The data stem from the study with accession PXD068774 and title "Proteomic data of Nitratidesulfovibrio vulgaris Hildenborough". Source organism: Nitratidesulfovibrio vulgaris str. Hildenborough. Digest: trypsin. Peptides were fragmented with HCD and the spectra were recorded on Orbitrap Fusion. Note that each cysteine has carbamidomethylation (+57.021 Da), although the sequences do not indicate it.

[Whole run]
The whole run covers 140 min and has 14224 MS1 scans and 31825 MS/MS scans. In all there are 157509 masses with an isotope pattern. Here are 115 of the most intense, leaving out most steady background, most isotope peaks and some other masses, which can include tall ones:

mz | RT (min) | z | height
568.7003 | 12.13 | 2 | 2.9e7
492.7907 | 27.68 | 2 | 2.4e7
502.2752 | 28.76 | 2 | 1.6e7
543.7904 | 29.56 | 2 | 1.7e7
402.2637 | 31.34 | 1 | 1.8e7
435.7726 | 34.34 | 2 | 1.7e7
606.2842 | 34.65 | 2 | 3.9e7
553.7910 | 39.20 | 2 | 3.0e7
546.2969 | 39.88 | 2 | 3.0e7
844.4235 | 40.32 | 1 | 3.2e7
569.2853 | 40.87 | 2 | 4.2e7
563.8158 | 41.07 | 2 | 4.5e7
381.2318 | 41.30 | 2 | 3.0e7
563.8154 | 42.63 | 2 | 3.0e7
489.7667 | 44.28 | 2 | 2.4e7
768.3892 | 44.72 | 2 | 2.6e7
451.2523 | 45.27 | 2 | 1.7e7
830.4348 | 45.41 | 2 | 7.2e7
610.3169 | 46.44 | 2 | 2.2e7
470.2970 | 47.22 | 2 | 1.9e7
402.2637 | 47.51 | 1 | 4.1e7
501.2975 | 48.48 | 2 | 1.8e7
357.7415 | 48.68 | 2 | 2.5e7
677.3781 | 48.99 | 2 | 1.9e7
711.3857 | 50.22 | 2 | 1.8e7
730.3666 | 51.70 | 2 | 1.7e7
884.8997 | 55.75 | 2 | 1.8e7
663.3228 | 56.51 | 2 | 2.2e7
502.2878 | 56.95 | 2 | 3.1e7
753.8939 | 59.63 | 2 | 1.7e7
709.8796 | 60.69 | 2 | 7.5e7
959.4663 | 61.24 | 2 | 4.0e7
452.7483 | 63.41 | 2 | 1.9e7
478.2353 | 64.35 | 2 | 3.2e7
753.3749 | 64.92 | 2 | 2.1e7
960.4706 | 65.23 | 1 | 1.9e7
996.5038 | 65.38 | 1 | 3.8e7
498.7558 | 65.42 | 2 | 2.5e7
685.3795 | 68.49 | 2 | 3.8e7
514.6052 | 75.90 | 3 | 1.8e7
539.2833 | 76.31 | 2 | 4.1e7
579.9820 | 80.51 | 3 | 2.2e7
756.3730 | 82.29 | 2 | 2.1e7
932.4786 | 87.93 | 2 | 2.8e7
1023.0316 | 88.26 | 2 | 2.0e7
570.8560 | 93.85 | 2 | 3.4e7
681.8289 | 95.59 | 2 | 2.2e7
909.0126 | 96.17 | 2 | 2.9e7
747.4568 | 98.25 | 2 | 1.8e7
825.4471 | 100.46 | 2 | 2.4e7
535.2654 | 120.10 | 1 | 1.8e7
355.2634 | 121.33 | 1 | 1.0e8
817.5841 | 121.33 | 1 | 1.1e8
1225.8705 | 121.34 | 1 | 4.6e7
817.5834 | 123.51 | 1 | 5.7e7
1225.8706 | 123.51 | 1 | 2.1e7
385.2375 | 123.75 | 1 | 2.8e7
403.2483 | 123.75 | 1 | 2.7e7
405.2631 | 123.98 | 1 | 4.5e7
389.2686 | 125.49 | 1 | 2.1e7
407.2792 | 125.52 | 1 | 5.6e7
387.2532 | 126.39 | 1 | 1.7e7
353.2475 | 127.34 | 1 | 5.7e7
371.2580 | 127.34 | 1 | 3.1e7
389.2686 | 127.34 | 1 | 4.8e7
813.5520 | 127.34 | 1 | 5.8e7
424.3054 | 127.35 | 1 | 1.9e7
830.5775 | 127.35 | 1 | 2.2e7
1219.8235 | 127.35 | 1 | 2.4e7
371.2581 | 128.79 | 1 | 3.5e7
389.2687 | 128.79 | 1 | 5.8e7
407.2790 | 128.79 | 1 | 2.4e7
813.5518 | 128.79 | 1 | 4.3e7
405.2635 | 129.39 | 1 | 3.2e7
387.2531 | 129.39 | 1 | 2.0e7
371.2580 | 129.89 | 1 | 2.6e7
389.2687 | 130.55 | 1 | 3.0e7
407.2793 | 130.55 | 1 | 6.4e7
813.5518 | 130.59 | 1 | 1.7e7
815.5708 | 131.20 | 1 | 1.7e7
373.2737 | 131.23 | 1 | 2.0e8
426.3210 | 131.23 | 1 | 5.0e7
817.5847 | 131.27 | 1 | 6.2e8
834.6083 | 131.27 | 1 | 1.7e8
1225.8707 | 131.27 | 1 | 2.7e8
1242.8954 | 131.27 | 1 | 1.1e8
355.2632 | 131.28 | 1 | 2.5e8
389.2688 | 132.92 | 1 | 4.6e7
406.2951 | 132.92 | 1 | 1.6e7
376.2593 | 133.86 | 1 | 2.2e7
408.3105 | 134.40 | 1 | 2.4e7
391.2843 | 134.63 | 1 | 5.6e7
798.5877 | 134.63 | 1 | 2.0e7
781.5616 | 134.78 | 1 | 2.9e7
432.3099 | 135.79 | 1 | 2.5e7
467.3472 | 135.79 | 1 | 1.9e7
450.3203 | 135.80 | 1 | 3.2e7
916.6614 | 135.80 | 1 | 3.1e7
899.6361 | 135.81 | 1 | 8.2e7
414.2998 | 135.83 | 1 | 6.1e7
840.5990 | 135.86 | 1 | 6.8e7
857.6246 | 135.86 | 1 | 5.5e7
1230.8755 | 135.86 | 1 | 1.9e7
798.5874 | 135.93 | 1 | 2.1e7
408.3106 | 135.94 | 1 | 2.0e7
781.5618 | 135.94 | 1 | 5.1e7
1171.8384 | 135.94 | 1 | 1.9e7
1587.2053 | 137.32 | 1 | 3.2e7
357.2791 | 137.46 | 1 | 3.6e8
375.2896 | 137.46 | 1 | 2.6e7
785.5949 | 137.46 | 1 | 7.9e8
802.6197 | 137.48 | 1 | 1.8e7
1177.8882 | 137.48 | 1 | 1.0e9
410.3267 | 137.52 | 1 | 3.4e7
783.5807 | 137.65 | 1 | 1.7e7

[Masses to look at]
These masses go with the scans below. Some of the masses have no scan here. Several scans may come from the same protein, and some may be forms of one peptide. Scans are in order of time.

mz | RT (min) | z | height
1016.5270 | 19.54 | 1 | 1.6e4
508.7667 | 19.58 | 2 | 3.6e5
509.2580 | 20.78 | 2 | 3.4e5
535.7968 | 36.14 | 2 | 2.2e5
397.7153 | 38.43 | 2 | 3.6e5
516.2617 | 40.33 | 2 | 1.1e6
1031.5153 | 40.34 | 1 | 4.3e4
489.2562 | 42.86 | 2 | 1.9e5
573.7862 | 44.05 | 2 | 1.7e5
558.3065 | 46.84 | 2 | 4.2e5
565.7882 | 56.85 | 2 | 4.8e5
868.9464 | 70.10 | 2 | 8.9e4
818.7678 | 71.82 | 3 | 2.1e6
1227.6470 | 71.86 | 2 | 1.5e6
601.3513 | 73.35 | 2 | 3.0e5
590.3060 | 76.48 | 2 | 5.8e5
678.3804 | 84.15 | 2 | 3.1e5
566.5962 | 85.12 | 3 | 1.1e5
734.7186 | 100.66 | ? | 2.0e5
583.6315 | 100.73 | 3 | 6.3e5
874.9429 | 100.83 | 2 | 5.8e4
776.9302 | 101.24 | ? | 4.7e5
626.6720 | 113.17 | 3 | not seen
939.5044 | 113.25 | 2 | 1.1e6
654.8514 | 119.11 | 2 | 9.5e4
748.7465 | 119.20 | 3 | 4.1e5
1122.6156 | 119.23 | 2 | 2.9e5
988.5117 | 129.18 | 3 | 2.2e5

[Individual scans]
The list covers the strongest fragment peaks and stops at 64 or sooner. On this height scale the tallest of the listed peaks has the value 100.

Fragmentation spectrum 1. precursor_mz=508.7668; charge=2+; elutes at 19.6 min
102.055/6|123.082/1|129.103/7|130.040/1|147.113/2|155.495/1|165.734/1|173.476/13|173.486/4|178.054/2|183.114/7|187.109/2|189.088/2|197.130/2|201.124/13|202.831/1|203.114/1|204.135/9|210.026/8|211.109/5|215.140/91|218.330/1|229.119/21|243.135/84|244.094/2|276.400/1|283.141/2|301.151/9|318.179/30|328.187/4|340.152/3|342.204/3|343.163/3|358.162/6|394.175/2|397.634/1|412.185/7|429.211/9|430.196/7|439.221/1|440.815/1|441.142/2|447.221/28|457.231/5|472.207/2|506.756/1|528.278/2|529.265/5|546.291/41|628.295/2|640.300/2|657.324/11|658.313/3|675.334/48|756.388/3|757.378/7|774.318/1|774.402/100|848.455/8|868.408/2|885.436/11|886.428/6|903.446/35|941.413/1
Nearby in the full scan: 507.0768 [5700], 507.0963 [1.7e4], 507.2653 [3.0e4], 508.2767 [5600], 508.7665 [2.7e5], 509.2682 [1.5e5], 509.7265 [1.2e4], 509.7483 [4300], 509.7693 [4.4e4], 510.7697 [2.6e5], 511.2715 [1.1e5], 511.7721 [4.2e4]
Proposed peptide: IEVEVENGK (confidence 0.99)
Source protein: Periplasmic [NiFe] hydrogenase large subunit (hynA-1, Q72AS0)
Assigned peaks: {"102.06": "imm(E)", "129.10": "y1-H2O", "147.11": "y1", "187.11": "y2-NH3", "201.12": "int. EV-CO", "204.14": "y2", "211.11": "int. EV-H2O", "215.14": "a2", "229.12": "int. EV", "243.14": "b2", "244.09": "int. EN", "301.15": "y3-NH3", "318.18": "y3", "328.19": "int. VEV", "340.15": "int. EVE-H2O", "342.20": "b3", "343.16": "int. VEN", "358.16": "int. EVE", "429.21": "y4-H2O", "430.20": "y4-NH3", "447.22": "y4", "457.23": "int. EVEV", "472.21": "int. EVEN", "528.28": "y5-H2O", "529.27": "y5-NH3", "546.29": "y5", "657.32": "y6-H2O", "658.31": "y6-NH3", "675.33": "y6", "756.39": "y7-H2O", "757.38": "y7-NH3", "774.40": "y7", "885.44": "y8-H2O", "903.45": "y8"}

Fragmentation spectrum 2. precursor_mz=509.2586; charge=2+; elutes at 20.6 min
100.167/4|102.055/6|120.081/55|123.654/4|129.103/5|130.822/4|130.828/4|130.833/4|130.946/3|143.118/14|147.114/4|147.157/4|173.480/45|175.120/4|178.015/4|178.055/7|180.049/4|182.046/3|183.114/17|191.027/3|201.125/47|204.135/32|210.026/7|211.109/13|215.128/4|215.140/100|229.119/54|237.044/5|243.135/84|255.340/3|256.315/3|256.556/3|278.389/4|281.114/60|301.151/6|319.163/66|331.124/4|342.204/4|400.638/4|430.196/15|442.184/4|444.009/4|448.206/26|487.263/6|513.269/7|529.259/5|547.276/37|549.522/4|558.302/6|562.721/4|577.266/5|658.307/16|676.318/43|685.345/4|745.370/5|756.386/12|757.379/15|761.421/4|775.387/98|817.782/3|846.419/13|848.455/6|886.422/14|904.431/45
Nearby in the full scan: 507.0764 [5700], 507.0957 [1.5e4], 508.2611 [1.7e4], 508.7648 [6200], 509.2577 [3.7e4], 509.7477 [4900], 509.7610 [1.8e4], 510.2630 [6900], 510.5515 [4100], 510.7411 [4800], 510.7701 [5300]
Against scan 1, the neutral mass is about 0.98 Da heavier. Recurring here: that scan's b2, b3, y1 and y2. Shifted by that mass: that scan's y3 to 319.16, y4 to 448.21, y5 to 547.28, y6 to 676.32, y7 to 775.39.
Proposed peptide: IEVEVEN(+0.98)GK (confidence 0.99)
Source protein: Periplasmic [NiFe] hydrogenase large subunit (hynA-1, Q72AS0)
Assigned peaks: {"102.06": "imm(E)", "129.10": "y1-H2O", "147.11": "y1", "201.13": "int. EV-CO", "204.14": "y2", "211.11": "int. EV-H2O", "215.14": "a2", "229.12": "int. EV", "243.14": "b2", "301.15": "y3-H2O", "319.16": "y3", "342.20": "b3", "430.20": "y4-H2O", "448.21": "y4", "529.26": "y5-H2O", "547.28": "y5", "658.31": "y6-H2O", "676.32": "y6", "757.38": "y7-H2O", "775.39": "y7", "886.42": "y8-H2O", "904.43": "y8"}

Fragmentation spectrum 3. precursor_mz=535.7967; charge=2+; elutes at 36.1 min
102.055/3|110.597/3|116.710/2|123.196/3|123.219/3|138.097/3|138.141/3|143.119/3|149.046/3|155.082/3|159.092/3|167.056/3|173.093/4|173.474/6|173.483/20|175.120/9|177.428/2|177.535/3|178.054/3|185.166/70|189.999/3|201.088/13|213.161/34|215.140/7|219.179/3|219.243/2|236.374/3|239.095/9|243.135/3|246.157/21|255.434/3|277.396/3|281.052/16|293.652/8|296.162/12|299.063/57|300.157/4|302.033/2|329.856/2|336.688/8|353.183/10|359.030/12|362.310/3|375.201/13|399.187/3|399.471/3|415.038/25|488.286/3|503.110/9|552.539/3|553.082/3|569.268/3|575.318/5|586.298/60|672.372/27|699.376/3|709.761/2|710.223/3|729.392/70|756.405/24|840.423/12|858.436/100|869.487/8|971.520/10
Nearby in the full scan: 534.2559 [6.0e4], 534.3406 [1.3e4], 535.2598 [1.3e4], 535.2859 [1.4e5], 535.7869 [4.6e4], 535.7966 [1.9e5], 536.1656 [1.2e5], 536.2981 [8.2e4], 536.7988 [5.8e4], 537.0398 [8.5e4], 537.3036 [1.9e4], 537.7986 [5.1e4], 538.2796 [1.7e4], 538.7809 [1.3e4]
Proposed peptide: VLEGPSLAER (confidence 0.99)
Source protein: UDP-N-acetylenolpyruvoylglucosamine reductase (murB, Q728V0)
Assigned peaks: {"102.06": "imm(E)", "155.08": "int. GP", "173.09": "int. AE-CO", "175.12": "y1", "185.17": "a2", "201.09": "int. AE", "213.16": "b2", "215.14": "int. LE-CO", "243.14": "int. LE", "300.16": "int. LEG", "336.69": "y6++", "375.20": "y3", "488.29": "y4", "575.32": "y5", "672.37": "y6", "729.39": "y7", "840.42": "y8-H2O", "858.44": "y8", "971.52": "y9"}

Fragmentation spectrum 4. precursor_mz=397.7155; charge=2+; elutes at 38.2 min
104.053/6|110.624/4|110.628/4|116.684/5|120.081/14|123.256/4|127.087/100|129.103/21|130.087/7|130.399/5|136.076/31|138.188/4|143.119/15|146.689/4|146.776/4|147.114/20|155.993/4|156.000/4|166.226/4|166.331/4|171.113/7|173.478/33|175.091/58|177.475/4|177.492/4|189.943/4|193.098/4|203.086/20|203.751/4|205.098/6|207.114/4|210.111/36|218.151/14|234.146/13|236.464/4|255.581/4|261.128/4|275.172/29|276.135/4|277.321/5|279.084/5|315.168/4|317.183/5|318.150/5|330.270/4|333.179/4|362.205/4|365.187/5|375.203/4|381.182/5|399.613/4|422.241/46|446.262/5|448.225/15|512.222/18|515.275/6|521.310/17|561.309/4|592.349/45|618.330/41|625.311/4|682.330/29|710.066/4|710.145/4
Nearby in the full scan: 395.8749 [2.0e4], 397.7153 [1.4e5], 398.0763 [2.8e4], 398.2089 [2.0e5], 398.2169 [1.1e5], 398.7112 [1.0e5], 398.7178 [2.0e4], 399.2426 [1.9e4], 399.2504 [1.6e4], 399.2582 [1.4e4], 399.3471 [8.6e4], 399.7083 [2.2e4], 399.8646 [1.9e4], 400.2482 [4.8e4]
Proposed peptide: AMAVFGAK (confidence 0.99)
Source protein: Periplasmic [NiFe] hydrogenase large subunit (hynA-1, Q72AS0)
Assigned peaks: {"104.05": "imm(M)", "120.08": "imm(F)", "129.10": "y1-H2O", "130.09": "y1-NH3", "147.11": "y1", "175.09": "a2", "203.09": "b2", "218.15": "y2", "275.17": "y3", "276.14": "int. FGA", "375.20": "int. AVFG", "422.24": "y4", "521.31": "y5", "592.35": "y6"}
Further peaks fit a co-eluting peptide: LGIM(+15.99)MSK [z=2] - b2 171.11, y2 234.15, y3 365.19, y4 512.22, y5 625.31, y6 682.33

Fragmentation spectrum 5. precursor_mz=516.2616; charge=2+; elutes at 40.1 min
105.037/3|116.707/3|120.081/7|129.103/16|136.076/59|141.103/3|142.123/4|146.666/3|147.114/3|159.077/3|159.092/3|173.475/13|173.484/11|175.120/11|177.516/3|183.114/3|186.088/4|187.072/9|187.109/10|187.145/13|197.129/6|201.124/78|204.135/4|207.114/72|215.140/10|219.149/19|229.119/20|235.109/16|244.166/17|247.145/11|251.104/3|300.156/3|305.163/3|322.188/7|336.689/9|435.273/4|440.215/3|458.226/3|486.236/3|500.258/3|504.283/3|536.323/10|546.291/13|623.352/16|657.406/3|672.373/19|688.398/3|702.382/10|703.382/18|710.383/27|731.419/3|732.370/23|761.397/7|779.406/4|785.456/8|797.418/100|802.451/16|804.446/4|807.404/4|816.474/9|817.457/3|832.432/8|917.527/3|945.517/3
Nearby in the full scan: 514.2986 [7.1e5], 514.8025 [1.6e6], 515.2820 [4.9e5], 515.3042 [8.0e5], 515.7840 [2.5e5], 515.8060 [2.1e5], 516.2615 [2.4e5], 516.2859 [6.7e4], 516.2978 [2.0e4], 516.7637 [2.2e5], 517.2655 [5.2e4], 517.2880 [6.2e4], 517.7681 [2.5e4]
Proposed peptide: AYSSSTLFR (confidence 0.99)
Source protein: Periplasmic [NiFe] hydrogenase large subunit (hynA-1, Q72AS0)
Assigned peaks: {"120.08": "imm(F)", "136.08": "imm(Y)", "175.12": "y1", "187.15": "int. TL-CO", "197.13": "int. TL-H2O", "207.11": "a2", "215.14": "int. TL", "235.11": "b2", "251.10": "int. YS", "305.16": "y2-NH3", "322.19": "y2", "435.27": "y3", "536.32": "y4", "623.35": "y5", "710.38": "y6", "779.41": "y7-H2O", "797.42": "y7"}

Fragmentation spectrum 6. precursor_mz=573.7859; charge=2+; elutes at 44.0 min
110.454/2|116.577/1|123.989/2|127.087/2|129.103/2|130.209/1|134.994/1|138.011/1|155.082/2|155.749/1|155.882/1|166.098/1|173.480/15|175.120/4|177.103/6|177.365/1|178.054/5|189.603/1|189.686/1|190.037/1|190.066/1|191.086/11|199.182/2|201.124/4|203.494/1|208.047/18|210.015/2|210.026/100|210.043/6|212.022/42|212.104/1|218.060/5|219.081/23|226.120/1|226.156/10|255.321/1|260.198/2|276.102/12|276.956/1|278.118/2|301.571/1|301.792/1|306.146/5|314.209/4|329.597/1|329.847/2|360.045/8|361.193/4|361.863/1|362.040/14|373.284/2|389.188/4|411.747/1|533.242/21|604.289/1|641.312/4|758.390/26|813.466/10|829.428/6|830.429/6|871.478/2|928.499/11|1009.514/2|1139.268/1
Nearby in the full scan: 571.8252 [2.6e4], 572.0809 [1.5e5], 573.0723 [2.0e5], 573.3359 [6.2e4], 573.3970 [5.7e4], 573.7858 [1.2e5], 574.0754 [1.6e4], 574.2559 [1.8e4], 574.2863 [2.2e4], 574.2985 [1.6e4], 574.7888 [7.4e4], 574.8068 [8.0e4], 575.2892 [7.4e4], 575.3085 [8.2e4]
Proposed peptide: M(+15.99)AGLPKPTGCV (confidence 0.99)
Source protein: Sulfite reductase, dissimilatory-type subunit gamma (dsvC, P45573)
Assigned peaks: {"155.08": "b2-CH4SO", "191.09": "a2", "212.10": "b3-CH4SO", "219.08": "b2", "276.10": "b3", "278.12": "y2", "361.19": "a4", "389.19": "b4", "533.24": "y5", "641.31": "int. PKPTGC", "758.39": "y7", "871.48": "y8", "928.50": "y9"}

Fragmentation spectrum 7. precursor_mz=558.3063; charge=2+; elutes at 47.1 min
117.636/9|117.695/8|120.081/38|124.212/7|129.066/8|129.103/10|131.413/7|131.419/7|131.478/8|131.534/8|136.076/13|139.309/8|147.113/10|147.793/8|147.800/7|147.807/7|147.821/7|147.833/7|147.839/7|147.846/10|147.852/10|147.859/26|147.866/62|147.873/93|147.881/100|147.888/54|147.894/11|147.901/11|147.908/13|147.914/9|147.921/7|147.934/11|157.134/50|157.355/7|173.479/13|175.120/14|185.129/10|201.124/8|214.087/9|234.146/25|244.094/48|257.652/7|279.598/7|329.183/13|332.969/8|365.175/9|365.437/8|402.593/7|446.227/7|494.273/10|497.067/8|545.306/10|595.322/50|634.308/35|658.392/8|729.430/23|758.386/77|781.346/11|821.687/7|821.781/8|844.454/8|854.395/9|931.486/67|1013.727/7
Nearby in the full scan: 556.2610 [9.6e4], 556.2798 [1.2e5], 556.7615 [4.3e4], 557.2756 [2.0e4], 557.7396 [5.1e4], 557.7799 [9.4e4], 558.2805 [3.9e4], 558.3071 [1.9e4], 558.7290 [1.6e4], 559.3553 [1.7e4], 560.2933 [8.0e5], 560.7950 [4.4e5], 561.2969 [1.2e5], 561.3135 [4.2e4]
Proposed peptide: AISDAIEQIR (confidence 0.99)
Source protein: Homoserine dehydrogenase (hom, Q72DN9)
Assigned peaks: {"157.13": "a2", "175.12": "y1", "185.13": "b2", "545.31": "y4", "658.39": "y5", "729.43": "y6", "844.45": "y7", "931.49": "y8"}

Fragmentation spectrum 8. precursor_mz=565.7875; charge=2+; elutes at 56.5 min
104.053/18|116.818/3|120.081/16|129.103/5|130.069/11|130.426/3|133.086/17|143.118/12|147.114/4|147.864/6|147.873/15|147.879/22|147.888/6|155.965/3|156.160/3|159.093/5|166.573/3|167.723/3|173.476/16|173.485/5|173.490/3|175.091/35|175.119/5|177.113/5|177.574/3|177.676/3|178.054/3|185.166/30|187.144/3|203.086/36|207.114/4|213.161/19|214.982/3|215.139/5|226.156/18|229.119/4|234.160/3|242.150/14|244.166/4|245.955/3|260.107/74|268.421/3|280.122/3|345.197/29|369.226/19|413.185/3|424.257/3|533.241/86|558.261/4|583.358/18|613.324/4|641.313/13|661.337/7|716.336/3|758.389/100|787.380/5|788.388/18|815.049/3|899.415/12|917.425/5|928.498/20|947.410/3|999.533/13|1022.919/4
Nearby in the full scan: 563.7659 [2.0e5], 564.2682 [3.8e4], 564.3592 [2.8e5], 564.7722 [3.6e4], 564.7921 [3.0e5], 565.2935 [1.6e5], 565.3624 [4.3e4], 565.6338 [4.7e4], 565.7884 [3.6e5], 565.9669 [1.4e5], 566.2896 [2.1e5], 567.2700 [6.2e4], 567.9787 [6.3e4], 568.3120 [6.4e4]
Against scan 6, the neutral mass is about 16.00 Da lighter. Shared peaks include scan 6's y5, y7 and y9. Shifted by that mass: that scan's b2 to 203.09, b3 to 260.11.
Proposed peptide: MAGLPKPTGCV (confidence 0.99)
Source protein: Sulfite reductase, dissimilatory-type subunit gamma (dsvC, P45573)
Assigned peaks: {"104.05": "imm(M)", "175.09": "a2", "203.09": "b2", "226.16": "int. PK", "242.15": "int. AGL", "260.11": "b3", "424.26": "int. PKPT", "533.24": "y5", "641.31": "int. PKPTGC", "661.34": "y6", "758.39": "y7", "928.50": "y9", "999.53": "y10"}

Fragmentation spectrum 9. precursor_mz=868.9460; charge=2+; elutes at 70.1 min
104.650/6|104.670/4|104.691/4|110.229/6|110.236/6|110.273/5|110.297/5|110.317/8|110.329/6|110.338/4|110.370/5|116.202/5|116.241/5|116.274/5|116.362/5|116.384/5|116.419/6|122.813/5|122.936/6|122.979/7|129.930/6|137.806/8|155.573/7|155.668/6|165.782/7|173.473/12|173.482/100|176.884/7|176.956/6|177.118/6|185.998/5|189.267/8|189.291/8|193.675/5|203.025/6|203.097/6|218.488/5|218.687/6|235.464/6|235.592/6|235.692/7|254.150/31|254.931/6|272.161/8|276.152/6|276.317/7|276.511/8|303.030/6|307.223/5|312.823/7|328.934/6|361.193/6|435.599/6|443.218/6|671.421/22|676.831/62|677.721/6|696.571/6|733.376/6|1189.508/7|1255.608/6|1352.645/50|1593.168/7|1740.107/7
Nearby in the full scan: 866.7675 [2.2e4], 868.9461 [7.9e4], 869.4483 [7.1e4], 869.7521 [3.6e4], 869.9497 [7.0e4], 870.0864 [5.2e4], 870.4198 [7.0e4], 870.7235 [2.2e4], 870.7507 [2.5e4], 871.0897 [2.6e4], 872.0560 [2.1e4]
Proposed peptide: ASILPPDDAVSAYYVR (confidence 0.60)
Source protein: Homoserine dehydrogenase (hom, Q72DN9), if the peptide is right
Assigned peaks: {"254.15": "b3-H2O", "272.16": "b3", "676.83": "y12++", "733.38": "y13++", "1255.61": "y11", "1352.65": "y12"}

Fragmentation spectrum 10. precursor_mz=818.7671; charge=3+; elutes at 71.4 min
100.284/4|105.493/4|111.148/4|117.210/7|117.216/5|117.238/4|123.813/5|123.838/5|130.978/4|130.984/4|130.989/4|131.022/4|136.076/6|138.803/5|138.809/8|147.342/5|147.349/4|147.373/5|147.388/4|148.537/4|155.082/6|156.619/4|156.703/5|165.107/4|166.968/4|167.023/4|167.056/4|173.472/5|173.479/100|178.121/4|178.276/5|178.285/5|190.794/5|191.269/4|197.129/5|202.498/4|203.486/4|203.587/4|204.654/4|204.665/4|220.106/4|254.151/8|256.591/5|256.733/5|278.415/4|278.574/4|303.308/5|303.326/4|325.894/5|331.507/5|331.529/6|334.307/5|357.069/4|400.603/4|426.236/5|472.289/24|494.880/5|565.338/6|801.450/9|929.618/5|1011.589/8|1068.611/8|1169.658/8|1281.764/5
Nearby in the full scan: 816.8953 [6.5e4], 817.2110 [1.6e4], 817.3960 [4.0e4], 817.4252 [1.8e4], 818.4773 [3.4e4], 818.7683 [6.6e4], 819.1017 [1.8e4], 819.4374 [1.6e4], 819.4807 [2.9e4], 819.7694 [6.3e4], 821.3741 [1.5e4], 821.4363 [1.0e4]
Proposed peptide: TAPGVPVTPQSSYTGPITIDPVTR (confidence 0.90)
Source protein: Periplasmic [NiFe] hydrogenase large subunit (hynA-1, Q72AS0)
Assigned peaks: {"136.08": "imm(Y)", "155.08": "b2-H2O", "426.24": "b5", "472.29": "y4", "801.45": "y7", "1011.59": "y9", "1068.61": "y10", "1169.66": "y11"}

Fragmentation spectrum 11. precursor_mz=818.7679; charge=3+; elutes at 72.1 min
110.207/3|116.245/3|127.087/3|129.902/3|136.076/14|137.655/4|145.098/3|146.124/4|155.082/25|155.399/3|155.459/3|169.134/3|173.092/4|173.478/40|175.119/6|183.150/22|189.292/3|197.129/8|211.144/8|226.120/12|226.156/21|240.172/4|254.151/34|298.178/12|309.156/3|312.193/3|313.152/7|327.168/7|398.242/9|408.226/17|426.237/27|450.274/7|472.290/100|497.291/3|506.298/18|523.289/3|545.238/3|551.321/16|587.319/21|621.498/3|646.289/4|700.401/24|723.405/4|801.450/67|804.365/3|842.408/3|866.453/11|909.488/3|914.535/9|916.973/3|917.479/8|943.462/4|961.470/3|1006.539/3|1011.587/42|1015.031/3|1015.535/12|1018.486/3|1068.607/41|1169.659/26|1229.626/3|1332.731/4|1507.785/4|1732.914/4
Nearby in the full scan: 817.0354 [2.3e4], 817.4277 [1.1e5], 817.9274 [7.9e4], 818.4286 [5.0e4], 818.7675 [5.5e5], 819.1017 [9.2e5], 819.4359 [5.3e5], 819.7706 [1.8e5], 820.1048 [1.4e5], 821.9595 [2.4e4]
The same precursor as scan 10. Shared peaks include that scan's b5, y4, y7, y9, y10 and y11.
Proposed peptide: TAPGVPVTPQSSYTGPITIDPVTR (confidence 0.99)
Source protein: Periplasmic [NiFe] hydrogenase large subunit (hynA-1, Q72AS0)
Assigned peaks: {"136.08": "imm(Y)", "145.10": "a2", "155.08": "b2-H2O", "169.13": "int. VP-CO", "173.09": "b2", "175.12": "y1", "183.15": "int. PI-CO", "197.13": "int. VP", "211.14": "int. PI", "226.12": "int. PQ", "254.15": "int. PGV", "298.18": "int. PVT", "309.16": "b4-H2O", "312.19": "int. PIT", "313.15": "int. PQS", "327.17": "b4", "398.24": "a5", "408.23": "b5-H2O", "426.24": "b5", "450.27": "int. PGVPV", "472.29": "y4", "497.29": "y9-H2O++", "506.30": "y9++", "523.29": "b6", "551.32": "int. PGVPVT", "587.32": "y5", "700.40": "y6", "723.41": "b8", "801.45": "y7", "866.45": "y16++", "914.54": "y8", "916.97": "y17++", "1011.59": "y9", "1015.03": "y19++", "1068.61": "y10", "1169.66": "y11", "1332.73": "y12"}

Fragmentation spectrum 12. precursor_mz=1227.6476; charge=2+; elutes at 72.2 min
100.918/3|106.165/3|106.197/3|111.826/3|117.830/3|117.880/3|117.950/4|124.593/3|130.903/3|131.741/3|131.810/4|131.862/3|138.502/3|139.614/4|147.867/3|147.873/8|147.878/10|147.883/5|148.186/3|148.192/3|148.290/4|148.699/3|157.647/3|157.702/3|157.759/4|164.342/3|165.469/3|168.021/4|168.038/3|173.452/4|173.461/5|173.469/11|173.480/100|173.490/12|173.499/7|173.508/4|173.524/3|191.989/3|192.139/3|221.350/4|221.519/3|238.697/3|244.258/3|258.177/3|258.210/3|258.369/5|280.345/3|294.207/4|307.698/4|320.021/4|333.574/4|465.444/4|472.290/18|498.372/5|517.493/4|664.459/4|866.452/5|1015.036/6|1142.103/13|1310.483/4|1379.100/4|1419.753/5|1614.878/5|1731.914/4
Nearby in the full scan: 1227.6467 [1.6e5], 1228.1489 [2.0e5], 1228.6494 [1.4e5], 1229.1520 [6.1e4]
Same neutral mass as scan 11, in a different charge state and at about the same time. The peaks in common include that scan's y4, y16++ and y19++.
Proposed peptide: TAPGVPVTPQSSYTGPITIDPVTR (confidence 0.60)
Source protein: Periplasmic [NiFe] hydrogenase large subunit (hynA-1, Q72AS0), if the peptide is right
Assigned peaks: {"472.29": "y4", "866.45": "y16++", "1015.04": "y19++", "1419.75": "y13"}

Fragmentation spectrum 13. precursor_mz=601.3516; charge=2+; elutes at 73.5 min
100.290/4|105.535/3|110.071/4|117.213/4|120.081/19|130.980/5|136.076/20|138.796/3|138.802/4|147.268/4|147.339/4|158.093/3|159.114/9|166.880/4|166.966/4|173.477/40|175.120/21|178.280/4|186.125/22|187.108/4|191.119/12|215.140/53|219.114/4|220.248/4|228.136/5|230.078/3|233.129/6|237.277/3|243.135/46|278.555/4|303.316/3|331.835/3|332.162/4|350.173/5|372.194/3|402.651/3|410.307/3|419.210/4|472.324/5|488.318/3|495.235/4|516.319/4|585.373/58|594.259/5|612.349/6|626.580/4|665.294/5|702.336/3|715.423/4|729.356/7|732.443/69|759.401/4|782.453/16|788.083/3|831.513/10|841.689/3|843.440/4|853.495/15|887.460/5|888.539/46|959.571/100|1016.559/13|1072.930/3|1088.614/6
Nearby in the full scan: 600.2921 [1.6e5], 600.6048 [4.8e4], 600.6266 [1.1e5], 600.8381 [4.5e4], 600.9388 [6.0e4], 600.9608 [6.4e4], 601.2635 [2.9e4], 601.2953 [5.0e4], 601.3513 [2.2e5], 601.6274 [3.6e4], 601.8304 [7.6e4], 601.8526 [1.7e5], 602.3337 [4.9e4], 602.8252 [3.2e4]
Proposed peptide: LEAGVFPTLVR (confidence 0.99)
Source protein: Homoserine dehydrogenase (hom, Q72DN9)
Assigned peaks: {"120.08": "imm(F)", "158.09": "y1-NH3", "175.12": "y1", "215.14": "a2", "228.14": "int. AGV", "243.14": "b2", "488.32": "y4", "585.37": "y5", "715.42": "y6-NH3", "732.44": "y6", "831.51": "y7", "888.54": "y8", "959.57": "y9", "1088.61": "y10"}
Further peaks fit a co-eluting peptide: SVYAGIAGSHIK [z=2] - b2 187.11, b3 350.17, y6 612.35, y8 782.45, y9 853.50, y10 1016.56

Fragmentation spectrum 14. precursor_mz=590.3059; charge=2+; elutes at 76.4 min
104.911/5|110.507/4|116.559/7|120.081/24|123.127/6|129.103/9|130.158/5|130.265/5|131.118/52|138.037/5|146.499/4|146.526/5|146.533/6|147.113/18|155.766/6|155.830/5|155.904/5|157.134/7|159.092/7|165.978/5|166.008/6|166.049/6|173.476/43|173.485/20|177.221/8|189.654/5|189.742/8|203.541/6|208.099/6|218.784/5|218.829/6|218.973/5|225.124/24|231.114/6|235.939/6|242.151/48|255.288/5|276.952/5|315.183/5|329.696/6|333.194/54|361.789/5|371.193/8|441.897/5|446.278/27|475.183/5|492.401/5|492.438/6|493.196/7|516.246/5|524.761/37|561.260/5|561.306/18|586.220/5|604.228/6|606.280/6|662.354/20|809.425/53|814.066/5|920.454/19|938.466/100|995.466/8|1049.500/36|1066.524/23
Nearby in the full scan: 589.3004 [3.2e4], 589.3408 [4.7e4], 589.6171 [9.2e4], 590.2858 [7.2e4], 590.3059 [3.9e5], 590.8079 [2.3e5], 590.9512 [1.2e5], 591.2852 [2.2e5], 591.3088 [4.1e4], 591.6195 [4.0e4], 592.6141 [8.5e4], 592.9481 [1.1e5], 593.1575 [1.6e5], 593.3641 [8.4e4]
Proposed peptide: IQEFTDLWK (confidence 0.99)
Source protein: Periplasmic [NiFe] hydrogenase large subunit (hynA-1, Q72AS0)
Assigned peaks: {"120.08": "imm(F)", "129.10": "y1-H2O", "147.11": "y1", "159.09": "imm(W)", "225.12": "b2-NH3", "242.15": "b2", "315.18": "y2-H2O", "333.19": "y2", "371.19": "b3", "446.28": "y3", "493.20": "int. EFTD", "516.25": "int. TDLW", "524.76": "y8-H2O++", "561.31": "y4", "662.35": "y5", "809.43": "y6", "920.45": "y7-H2O", "938.47": "y7", "1049.50": "y8-NH3", "1066.52": "y8"}

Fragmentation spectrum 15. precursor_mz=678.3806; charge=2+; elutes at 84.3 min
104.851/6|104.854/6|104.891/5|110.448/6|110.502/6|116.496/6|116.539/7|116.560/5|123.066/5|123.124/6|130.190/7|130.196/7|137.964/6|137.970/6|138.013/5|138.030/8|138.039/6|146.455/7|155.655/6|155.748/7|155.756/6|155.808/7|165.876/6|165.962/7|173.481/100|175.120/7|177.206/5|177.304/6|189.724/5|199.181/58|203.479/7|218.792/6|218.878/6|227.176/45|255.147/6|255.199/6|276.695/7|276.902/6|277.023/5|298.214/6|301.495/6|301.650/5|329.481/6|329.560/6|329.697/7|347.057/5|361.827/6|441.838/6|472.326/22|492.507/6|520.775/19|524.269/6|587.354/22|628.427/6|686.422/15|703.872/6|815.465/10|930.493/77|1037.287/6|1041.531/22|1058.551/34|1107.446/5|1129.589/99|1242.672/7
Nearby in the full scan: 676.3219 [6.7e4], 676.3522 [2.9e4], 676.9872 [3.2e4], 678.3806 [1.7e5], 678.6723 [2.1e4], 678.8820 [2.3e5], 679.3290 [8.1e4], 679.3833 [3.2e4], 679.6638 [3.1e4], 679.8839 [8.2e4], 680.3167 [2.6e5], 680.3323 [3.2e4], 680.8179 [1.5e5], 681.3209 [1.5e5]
Proposed peptide: ILAQDEVDALLR (confidence 0.99)
Source protein: Flagellar motor switch protein FliM (fliM, Q72DL9)
Assigned peaks: {"175.12": "y1", "199.18": "a2", "227.18": "b2", "298.21": "b3", "472.33": "y4", "520.78": "y9-H2O++", "524.27": "b5-NH3", "587.35": "y5", "686.42": "y6", "815.47": "y7", "930.49": "y8", "1041.53": "y9-NH3", "1058.55": "y9", "1129.59": "y10", "1242.67": "y11"}

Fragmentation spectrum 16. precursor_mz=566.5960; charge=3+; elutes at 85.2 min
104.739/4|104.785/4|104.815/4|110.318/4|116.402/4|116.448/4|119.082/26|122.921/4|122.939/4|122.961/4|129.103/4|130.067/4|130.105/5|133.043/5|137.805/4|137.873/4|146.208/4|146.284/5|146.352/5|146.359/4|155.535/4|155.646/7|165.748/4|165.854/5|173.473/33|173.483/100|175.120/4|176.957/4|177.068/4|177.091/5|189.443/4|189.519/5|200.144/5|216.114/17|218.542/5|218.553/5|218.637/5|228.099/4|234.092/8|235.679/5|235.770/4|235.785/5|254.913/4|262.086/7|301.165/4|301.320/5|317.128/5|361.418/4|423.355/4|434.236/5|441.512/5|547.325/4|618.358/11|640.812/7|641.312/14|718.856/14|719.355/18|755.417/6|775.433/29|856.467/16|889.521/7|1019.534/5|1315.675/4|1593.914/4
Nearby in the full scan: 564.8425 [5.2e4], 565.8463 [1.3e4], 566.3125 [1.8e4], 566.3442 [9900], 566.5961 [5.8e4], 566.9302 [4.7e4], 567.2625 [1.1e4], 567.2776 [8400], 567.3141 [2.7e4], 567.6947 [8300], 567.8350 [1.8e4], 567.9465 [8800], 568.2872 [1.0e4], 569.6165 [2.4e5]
Proposed peptide: TCGVCTYTHALASTR (confidence 0.99)
Source protein: Periplasmic [NiFe] hydrogenase large subunit (hynA-1, Q72AS0)
Assigned peaks: {"133.04": "imm(C(cam))", "175.12": "y1", "234.09": "a2", "262.09": "b2", "301.17": "y6-NH3++", "434.24": "y4", "547.33": "y5", "618.36": "y6", "640.81": "y11++", "718.86": "y13++", "719.36": "y13++ iso1", "755.42": "y7", "856.47": "y8", "1019.53": "y9"}

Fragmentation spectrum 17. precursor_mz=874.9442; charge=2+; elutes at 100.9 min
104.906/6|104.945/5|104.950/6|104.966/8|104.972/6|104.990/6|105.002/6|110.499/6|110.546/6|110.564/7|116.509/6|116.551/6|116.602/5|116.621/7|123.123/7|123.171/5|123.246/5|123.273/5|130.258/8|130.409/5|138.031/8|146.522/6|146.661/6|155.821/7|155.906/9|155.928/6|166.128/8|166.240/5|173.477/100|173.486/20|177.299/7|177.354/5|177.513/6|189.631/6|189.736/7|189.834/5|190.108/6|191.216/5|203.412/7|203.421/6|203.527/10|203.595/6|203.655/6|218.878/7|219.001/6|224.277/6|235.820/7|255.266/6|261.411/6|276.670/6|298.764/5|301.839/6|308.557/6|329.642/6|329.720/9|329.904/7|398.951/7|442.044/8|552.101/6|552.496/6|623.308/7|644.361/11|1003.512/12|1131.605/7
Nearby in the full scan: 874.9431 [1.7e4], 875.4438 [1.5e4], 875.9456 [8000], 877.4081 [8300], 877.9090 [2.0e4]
Proposed peptide: DFQNIKPFDPMQIR (confidence 0.60)
Source protein: Periplasmic [NiFe] hydrogenase large subunit (hynA-1, Q72AS0), if the peptide is right
Assigned peaks: {"644.36": "y5", "1003.51": "y8", "1131.61": "y9"}

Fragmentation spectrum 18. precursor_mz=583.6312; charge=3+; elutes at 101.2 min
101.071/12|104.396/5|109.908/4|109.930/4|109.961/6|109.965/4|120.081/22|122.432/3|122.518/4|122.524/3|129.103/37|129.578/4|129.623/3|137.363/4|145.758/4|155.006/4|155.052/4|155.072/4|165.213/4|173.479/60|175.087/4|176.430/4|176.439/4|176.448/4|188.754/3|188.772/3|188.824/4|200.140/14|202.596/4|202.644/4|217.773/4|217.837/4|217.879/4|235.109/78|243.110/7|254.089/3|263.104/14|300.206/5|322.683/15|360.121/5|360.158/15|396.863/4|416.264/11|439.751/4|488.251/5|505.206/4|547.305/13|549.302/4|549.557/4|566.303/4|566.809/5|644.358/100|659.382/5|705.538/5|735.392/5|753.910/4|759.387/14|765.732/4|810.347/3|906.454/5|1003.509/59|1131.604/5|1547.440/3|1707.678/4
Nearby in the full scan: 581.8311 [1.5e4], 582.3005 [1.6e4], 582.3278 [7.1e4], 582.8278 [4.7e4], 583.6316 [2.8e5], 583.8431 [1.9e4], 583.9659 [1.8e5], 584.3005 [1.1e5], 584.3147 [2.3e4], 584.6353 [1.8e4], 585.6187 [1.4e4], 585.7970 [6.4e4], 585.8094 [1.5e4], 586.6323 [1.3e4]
Proposed peptide: DFQNIKPFDPMQIR (confidence 0.99)
Source protein: Periplasmic [NiFe] hydrogenase large subunit (hynA-1, Q72AS0)
Assigned peaks: {"101.07": "imm(Q)", "120.08": "imm(F)", "235.11": "a2", "243.11": "int. QN", "263.10": "b2", "322.68": "y5++", "360.16": "int. PFD", "416.26": "y3", "488.25": "int. KPFD", "505.21": "b4", "547.31": "y4", "566.30": "y9++", "566.81": "y9++ iso1", "644.36": "y5", "735.39": "y12-NH3++", "759.39": "y6", "906.45": "y7", "1003.51": "y8", "1131.60": "y9"}

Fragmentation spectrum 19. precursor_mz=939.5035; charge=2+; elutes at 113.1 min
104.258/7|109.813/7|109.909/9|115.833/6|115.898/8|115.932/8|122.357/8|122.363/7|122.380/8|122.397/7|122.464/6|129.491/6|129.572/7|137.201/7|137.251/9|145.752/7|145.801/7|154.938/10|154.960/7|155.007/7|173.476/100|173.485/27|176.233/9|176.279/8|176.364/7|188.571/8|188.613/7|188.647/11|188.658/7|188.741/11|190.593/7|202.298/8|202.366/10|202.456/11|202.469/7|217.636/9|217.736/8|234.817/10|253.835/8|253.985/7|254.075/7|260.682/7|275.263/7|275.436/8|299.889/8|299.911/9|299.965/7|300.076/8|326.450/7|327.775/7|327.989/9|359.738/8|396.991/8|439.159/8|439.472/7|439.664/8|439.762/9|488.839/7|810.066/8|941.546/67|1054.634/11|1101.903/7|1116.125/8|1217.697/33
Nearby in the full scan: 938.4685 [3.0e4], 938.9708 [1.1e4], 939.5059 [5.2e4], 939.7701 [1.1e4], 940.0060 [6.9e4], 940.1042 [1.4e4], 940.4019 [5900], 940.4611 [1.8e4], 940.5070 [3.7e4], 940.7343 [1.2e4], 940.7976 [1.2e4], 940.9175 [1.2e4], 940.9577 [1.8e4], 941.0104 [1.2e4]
Proposed peptide: AFVDEVYIPDLLAVASR (confidence 0.60)
Source protein: Periplasmic [NiFe] hydrogenase large subunit (hynA-1, Q72AS0), if the peptide is right
Assigned peaks: {"941.55": "y9", "1054.63": "y10", "1217.70": "y11"}

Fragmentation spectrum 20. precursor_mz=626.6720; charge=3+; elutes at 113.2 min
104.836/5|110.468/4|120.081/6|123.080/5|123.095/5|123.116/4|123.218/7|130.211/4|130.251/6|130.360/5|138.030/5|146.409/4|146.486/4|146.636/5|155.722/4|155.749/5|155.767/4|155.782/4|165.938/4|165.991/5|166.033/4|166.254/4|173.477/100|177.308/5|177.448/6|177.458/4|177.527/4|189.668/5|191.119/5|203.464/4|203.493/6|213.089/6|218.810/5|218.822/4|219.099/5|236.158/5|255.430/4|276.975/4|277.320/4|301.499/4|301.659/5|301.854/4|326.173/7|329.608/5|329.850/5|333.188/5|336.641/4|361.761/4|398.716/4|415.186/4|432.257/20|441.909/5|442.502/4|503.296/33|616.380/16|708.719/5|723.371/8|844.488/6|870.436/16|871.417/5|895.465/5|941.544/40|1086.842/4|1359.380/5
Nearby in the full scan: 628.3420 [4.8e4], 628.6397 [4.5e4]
Proposed peptide: AFVDEVYIPDLLAVASR (confidence 0.90)
Source protein: Periplasmic [NiFe] hydrogenase large subunit (hynA-1, Q72AS0)
Assigned peaks: {"120.08": "imm(F)", "191.12": "a2", "326.17": "int. IPD", "333.19": "y3", "432.26": "y4", "503.30": "y5", "616.38": "y6", "844.49": "y8", "895.47": "y16-NH3++", "941.54": "y9"}

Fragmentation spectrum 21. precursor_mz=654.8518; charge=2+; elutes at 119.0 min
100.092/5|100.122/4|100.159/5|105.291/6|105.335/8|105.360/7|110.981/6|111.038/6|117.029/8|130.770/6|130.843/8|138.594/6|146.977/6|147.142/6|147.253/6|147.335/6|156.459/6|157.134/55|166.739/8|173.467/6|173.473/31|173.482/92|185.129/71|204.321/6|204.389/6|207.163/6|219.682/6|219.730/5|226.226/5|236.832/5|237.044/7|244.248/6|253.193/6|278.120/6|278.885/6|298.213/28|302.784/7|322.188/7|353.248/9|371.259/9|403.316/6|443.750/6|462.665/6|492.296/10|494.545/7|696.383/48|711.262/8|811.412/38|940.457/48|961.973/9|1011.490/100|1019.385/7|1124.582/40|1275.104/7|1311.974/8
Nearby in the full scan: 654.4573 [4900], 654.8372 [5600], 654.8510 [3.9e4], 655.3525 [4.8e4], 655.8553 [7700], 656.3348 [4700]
Proposed peptide: ALLAEDGFGLFR (confidence 0.99)
Source protein: Homoserine dehydrogenase (hom, Q72DN9)
Assigned peaks: {"157.13": "a2", "185.13": "b2", "298.21": "b3", "322.19": "y2", "492.30": "y4", "696.38": "y6", "811.41": "y7", "940.46": "y8", "1011.49": "y9", "1124.58": "y10"}

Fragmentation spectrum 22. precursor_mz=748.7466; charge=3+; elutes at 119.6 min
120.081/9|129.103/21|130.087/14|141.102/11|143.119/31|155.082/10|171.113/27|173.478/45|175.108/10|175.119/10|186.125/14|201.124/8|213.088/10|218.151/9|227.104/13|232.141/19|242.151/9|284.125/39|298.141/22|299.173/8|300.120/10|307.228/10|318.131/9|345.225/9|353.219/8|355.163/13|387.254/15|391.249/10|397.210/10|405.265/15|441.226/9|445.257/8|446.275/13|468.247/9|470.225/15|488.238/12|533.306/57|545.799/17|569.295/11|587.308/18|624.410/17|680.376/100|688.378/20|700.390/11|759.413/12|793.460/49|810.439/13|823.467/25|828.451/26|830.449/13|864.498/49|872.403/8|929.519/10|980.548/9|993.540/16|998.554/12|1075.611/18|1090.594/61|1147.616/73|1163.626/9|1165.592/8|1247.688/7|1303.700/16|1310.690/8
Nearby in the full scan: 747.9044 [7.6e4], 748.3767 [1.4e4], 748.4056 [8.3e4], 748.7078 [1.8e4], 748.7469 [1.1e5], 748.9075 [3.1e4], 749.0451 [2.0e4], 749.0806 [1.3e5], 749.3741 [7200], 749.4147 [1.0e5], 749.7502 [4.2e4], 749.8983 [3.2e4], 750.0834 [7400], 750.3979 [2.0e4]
Proposed peptide: AVTDTVLGALGVGPEALFSTLGR (confidence 0.99)
Source protein: Periplasmic [NiFe] hydrogenase large subunit (hynA-1, Q72AS0)
Assigned peaks: {"120.08": "imm(F)", "143.12": "a2", "155.08": "int. GP", "171.11": "b2", "175.12": "y1", "201.12": "int. VT", "227.10": "int. PE", "232.14": "y2", "242.15": "int. LGA", "284.13": "int. GPE", "298.14": "int. PEA", "299.17": "int. GALG", "300.12": "int. TDT-H2O", "318.13": "int. TDT", "345.23": "y3", "355.16": "int. GPEA", "446.28": "y4", "470.23": "b5-H2O", "488.24": "b5", "533.31": "y5", "545.80": "y10++", "569.30": "b6-H2O", "587.31": "b6", "680.38": "y6", "700.39": "b7", "793.46": "y7", "810.44": "b9-H2O", "828.45": "b9", "864.50": "y8", "980.55": "b11-H2O", "993.54": "y9", "998.55": "b11", "1090.59": "y10", "1147.62": "y11", "1303.70": "y13"}

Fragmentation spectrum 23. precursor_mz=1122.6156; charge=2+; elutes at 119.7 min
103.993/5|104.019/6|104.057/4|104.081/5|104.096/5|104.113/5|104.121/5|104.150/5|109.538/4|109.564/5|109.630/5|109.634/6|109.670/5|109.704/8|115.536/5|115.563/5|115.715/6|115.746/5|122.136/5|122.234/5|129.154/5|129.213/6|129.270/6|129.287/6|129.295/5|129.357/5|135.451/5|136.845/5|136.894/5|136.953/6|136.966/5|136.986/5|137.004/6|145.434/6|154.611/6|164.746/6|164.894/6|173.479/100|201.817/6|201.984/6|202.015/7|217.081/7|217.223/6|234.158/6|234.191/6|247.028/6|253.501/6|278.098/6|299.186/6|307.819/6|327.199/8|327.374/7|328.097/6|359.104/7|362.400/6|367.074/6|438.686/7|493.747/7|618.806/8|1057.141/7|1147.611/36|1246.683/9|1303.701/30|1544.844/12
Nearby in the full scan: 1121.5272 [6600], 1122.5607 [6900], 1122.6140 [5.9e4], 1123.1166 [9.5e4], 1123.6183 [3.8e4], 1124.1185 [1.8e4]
Proposed peptide: AVTDTVLGALGVGPEALFSTLGR (confidence 0.60)
Source protein: Periplasmic [NiFe] hydrogenase large subunit (hynA-1, Q72AS0), if the peptide is right
Assigned peaks: {"1147.61": "y11", "1246.68": "y12", "1303.70": "y13", "1544.84": "y16"}

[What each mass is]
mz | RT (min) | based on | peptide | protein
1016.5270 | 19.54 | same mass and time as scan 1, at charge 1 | IEVEVENGK | hynA-1
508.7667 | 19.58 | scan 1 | IEVEVENGK | hynA-1
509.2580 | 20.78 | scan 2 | IEVEVEN(+0.98)GK | hynA-1
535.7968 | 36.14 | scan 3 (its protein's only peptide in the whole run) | VLEGPSLAER | murB (rests on one peptide)
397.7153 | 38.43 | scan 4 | AMAVFGAK | hynA-1
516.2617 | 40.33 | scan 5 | AYSSSTLFR | hynA-1
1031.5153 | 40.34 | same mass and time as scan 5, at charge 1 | AYSSSTLFR | hynA-1
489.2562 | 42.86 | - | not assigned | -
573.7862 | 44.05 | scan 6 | M(+15.99)AGLPKPTGCV | dsvC
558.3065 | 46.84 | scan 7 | AISDAIEQIR | hom
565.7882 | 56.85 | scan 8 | MAGLPKPTGCV | dsvC
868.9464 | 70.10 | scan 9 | ASILPPDDAVSAYYVR (uncertain) | hom, if the peptide is right
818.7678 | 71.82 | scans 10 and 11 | TAPGVPVTPQSSYTGPITIDPVTR | hynA-1
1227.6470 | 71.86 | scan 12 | TAPGVPVTPQSSYTGPITIDPVTR (uncertain) | hynA-1, if the peptide is right
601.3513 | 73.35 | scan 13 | LEAGVFPTLVR | hom
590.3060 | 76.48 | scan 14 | IQEFTDLWK | hynA-1
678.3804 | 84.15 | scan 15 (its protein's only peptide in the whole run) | ILAQDEVDALLR | fliM (rests on one peptide)
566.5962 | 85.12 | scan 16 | TCGVCTYTHALASTR | hynA-1
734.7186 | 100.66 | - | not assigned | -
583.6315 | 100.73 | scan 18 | DFQNIKPFDPMQIR | hynA-1
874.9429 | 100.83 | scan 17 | DFQNIKPFDPMQIR (uncertain) | hynA-1, if the peptide is right
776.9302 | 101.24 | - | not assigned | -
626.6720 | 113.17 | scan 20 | AFVDEVYIPDLLAVASR | hynA-1
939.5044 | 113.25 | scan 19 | AFVDEVYIPDLLAVASR (uncertain) | hynA-1, if the peptide is right
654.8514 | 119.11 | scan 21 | ALLAEDGFGLFR | hom
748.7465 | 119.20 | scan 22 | AVTDTVLGALGVGPEALFSTLGR | hynA-1
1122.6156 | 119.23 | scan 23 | AVTDTVLGALGVGPEALFSTLGR (uncertain) | hynA-1, if the peptide is right
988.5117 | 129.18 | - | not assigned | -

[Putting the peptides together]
- Scans 1, 2, 4, 5, 10, 11, 14, 16, 18, 20 and 22: 9 peptides of Periplasmic [NiFe] hydrogenase large subunit (hynA-1, Q72AS0). These scans cover residues 8-31, 38-46, 50-58, 79-93, 224-231, 254-262, 266-282, 322-335 and 403-425 of its 566 residues. Scans 12, 17, 19 and 23 may belong here too.
- Scans 7, 13 and 21: 3 peptides of Homoserine dehydrogenase (hom, Q72DN9). These scans cover residues 105-116, 258-268 and 400-409 of its 424 residues. Scan 9 may belong here too.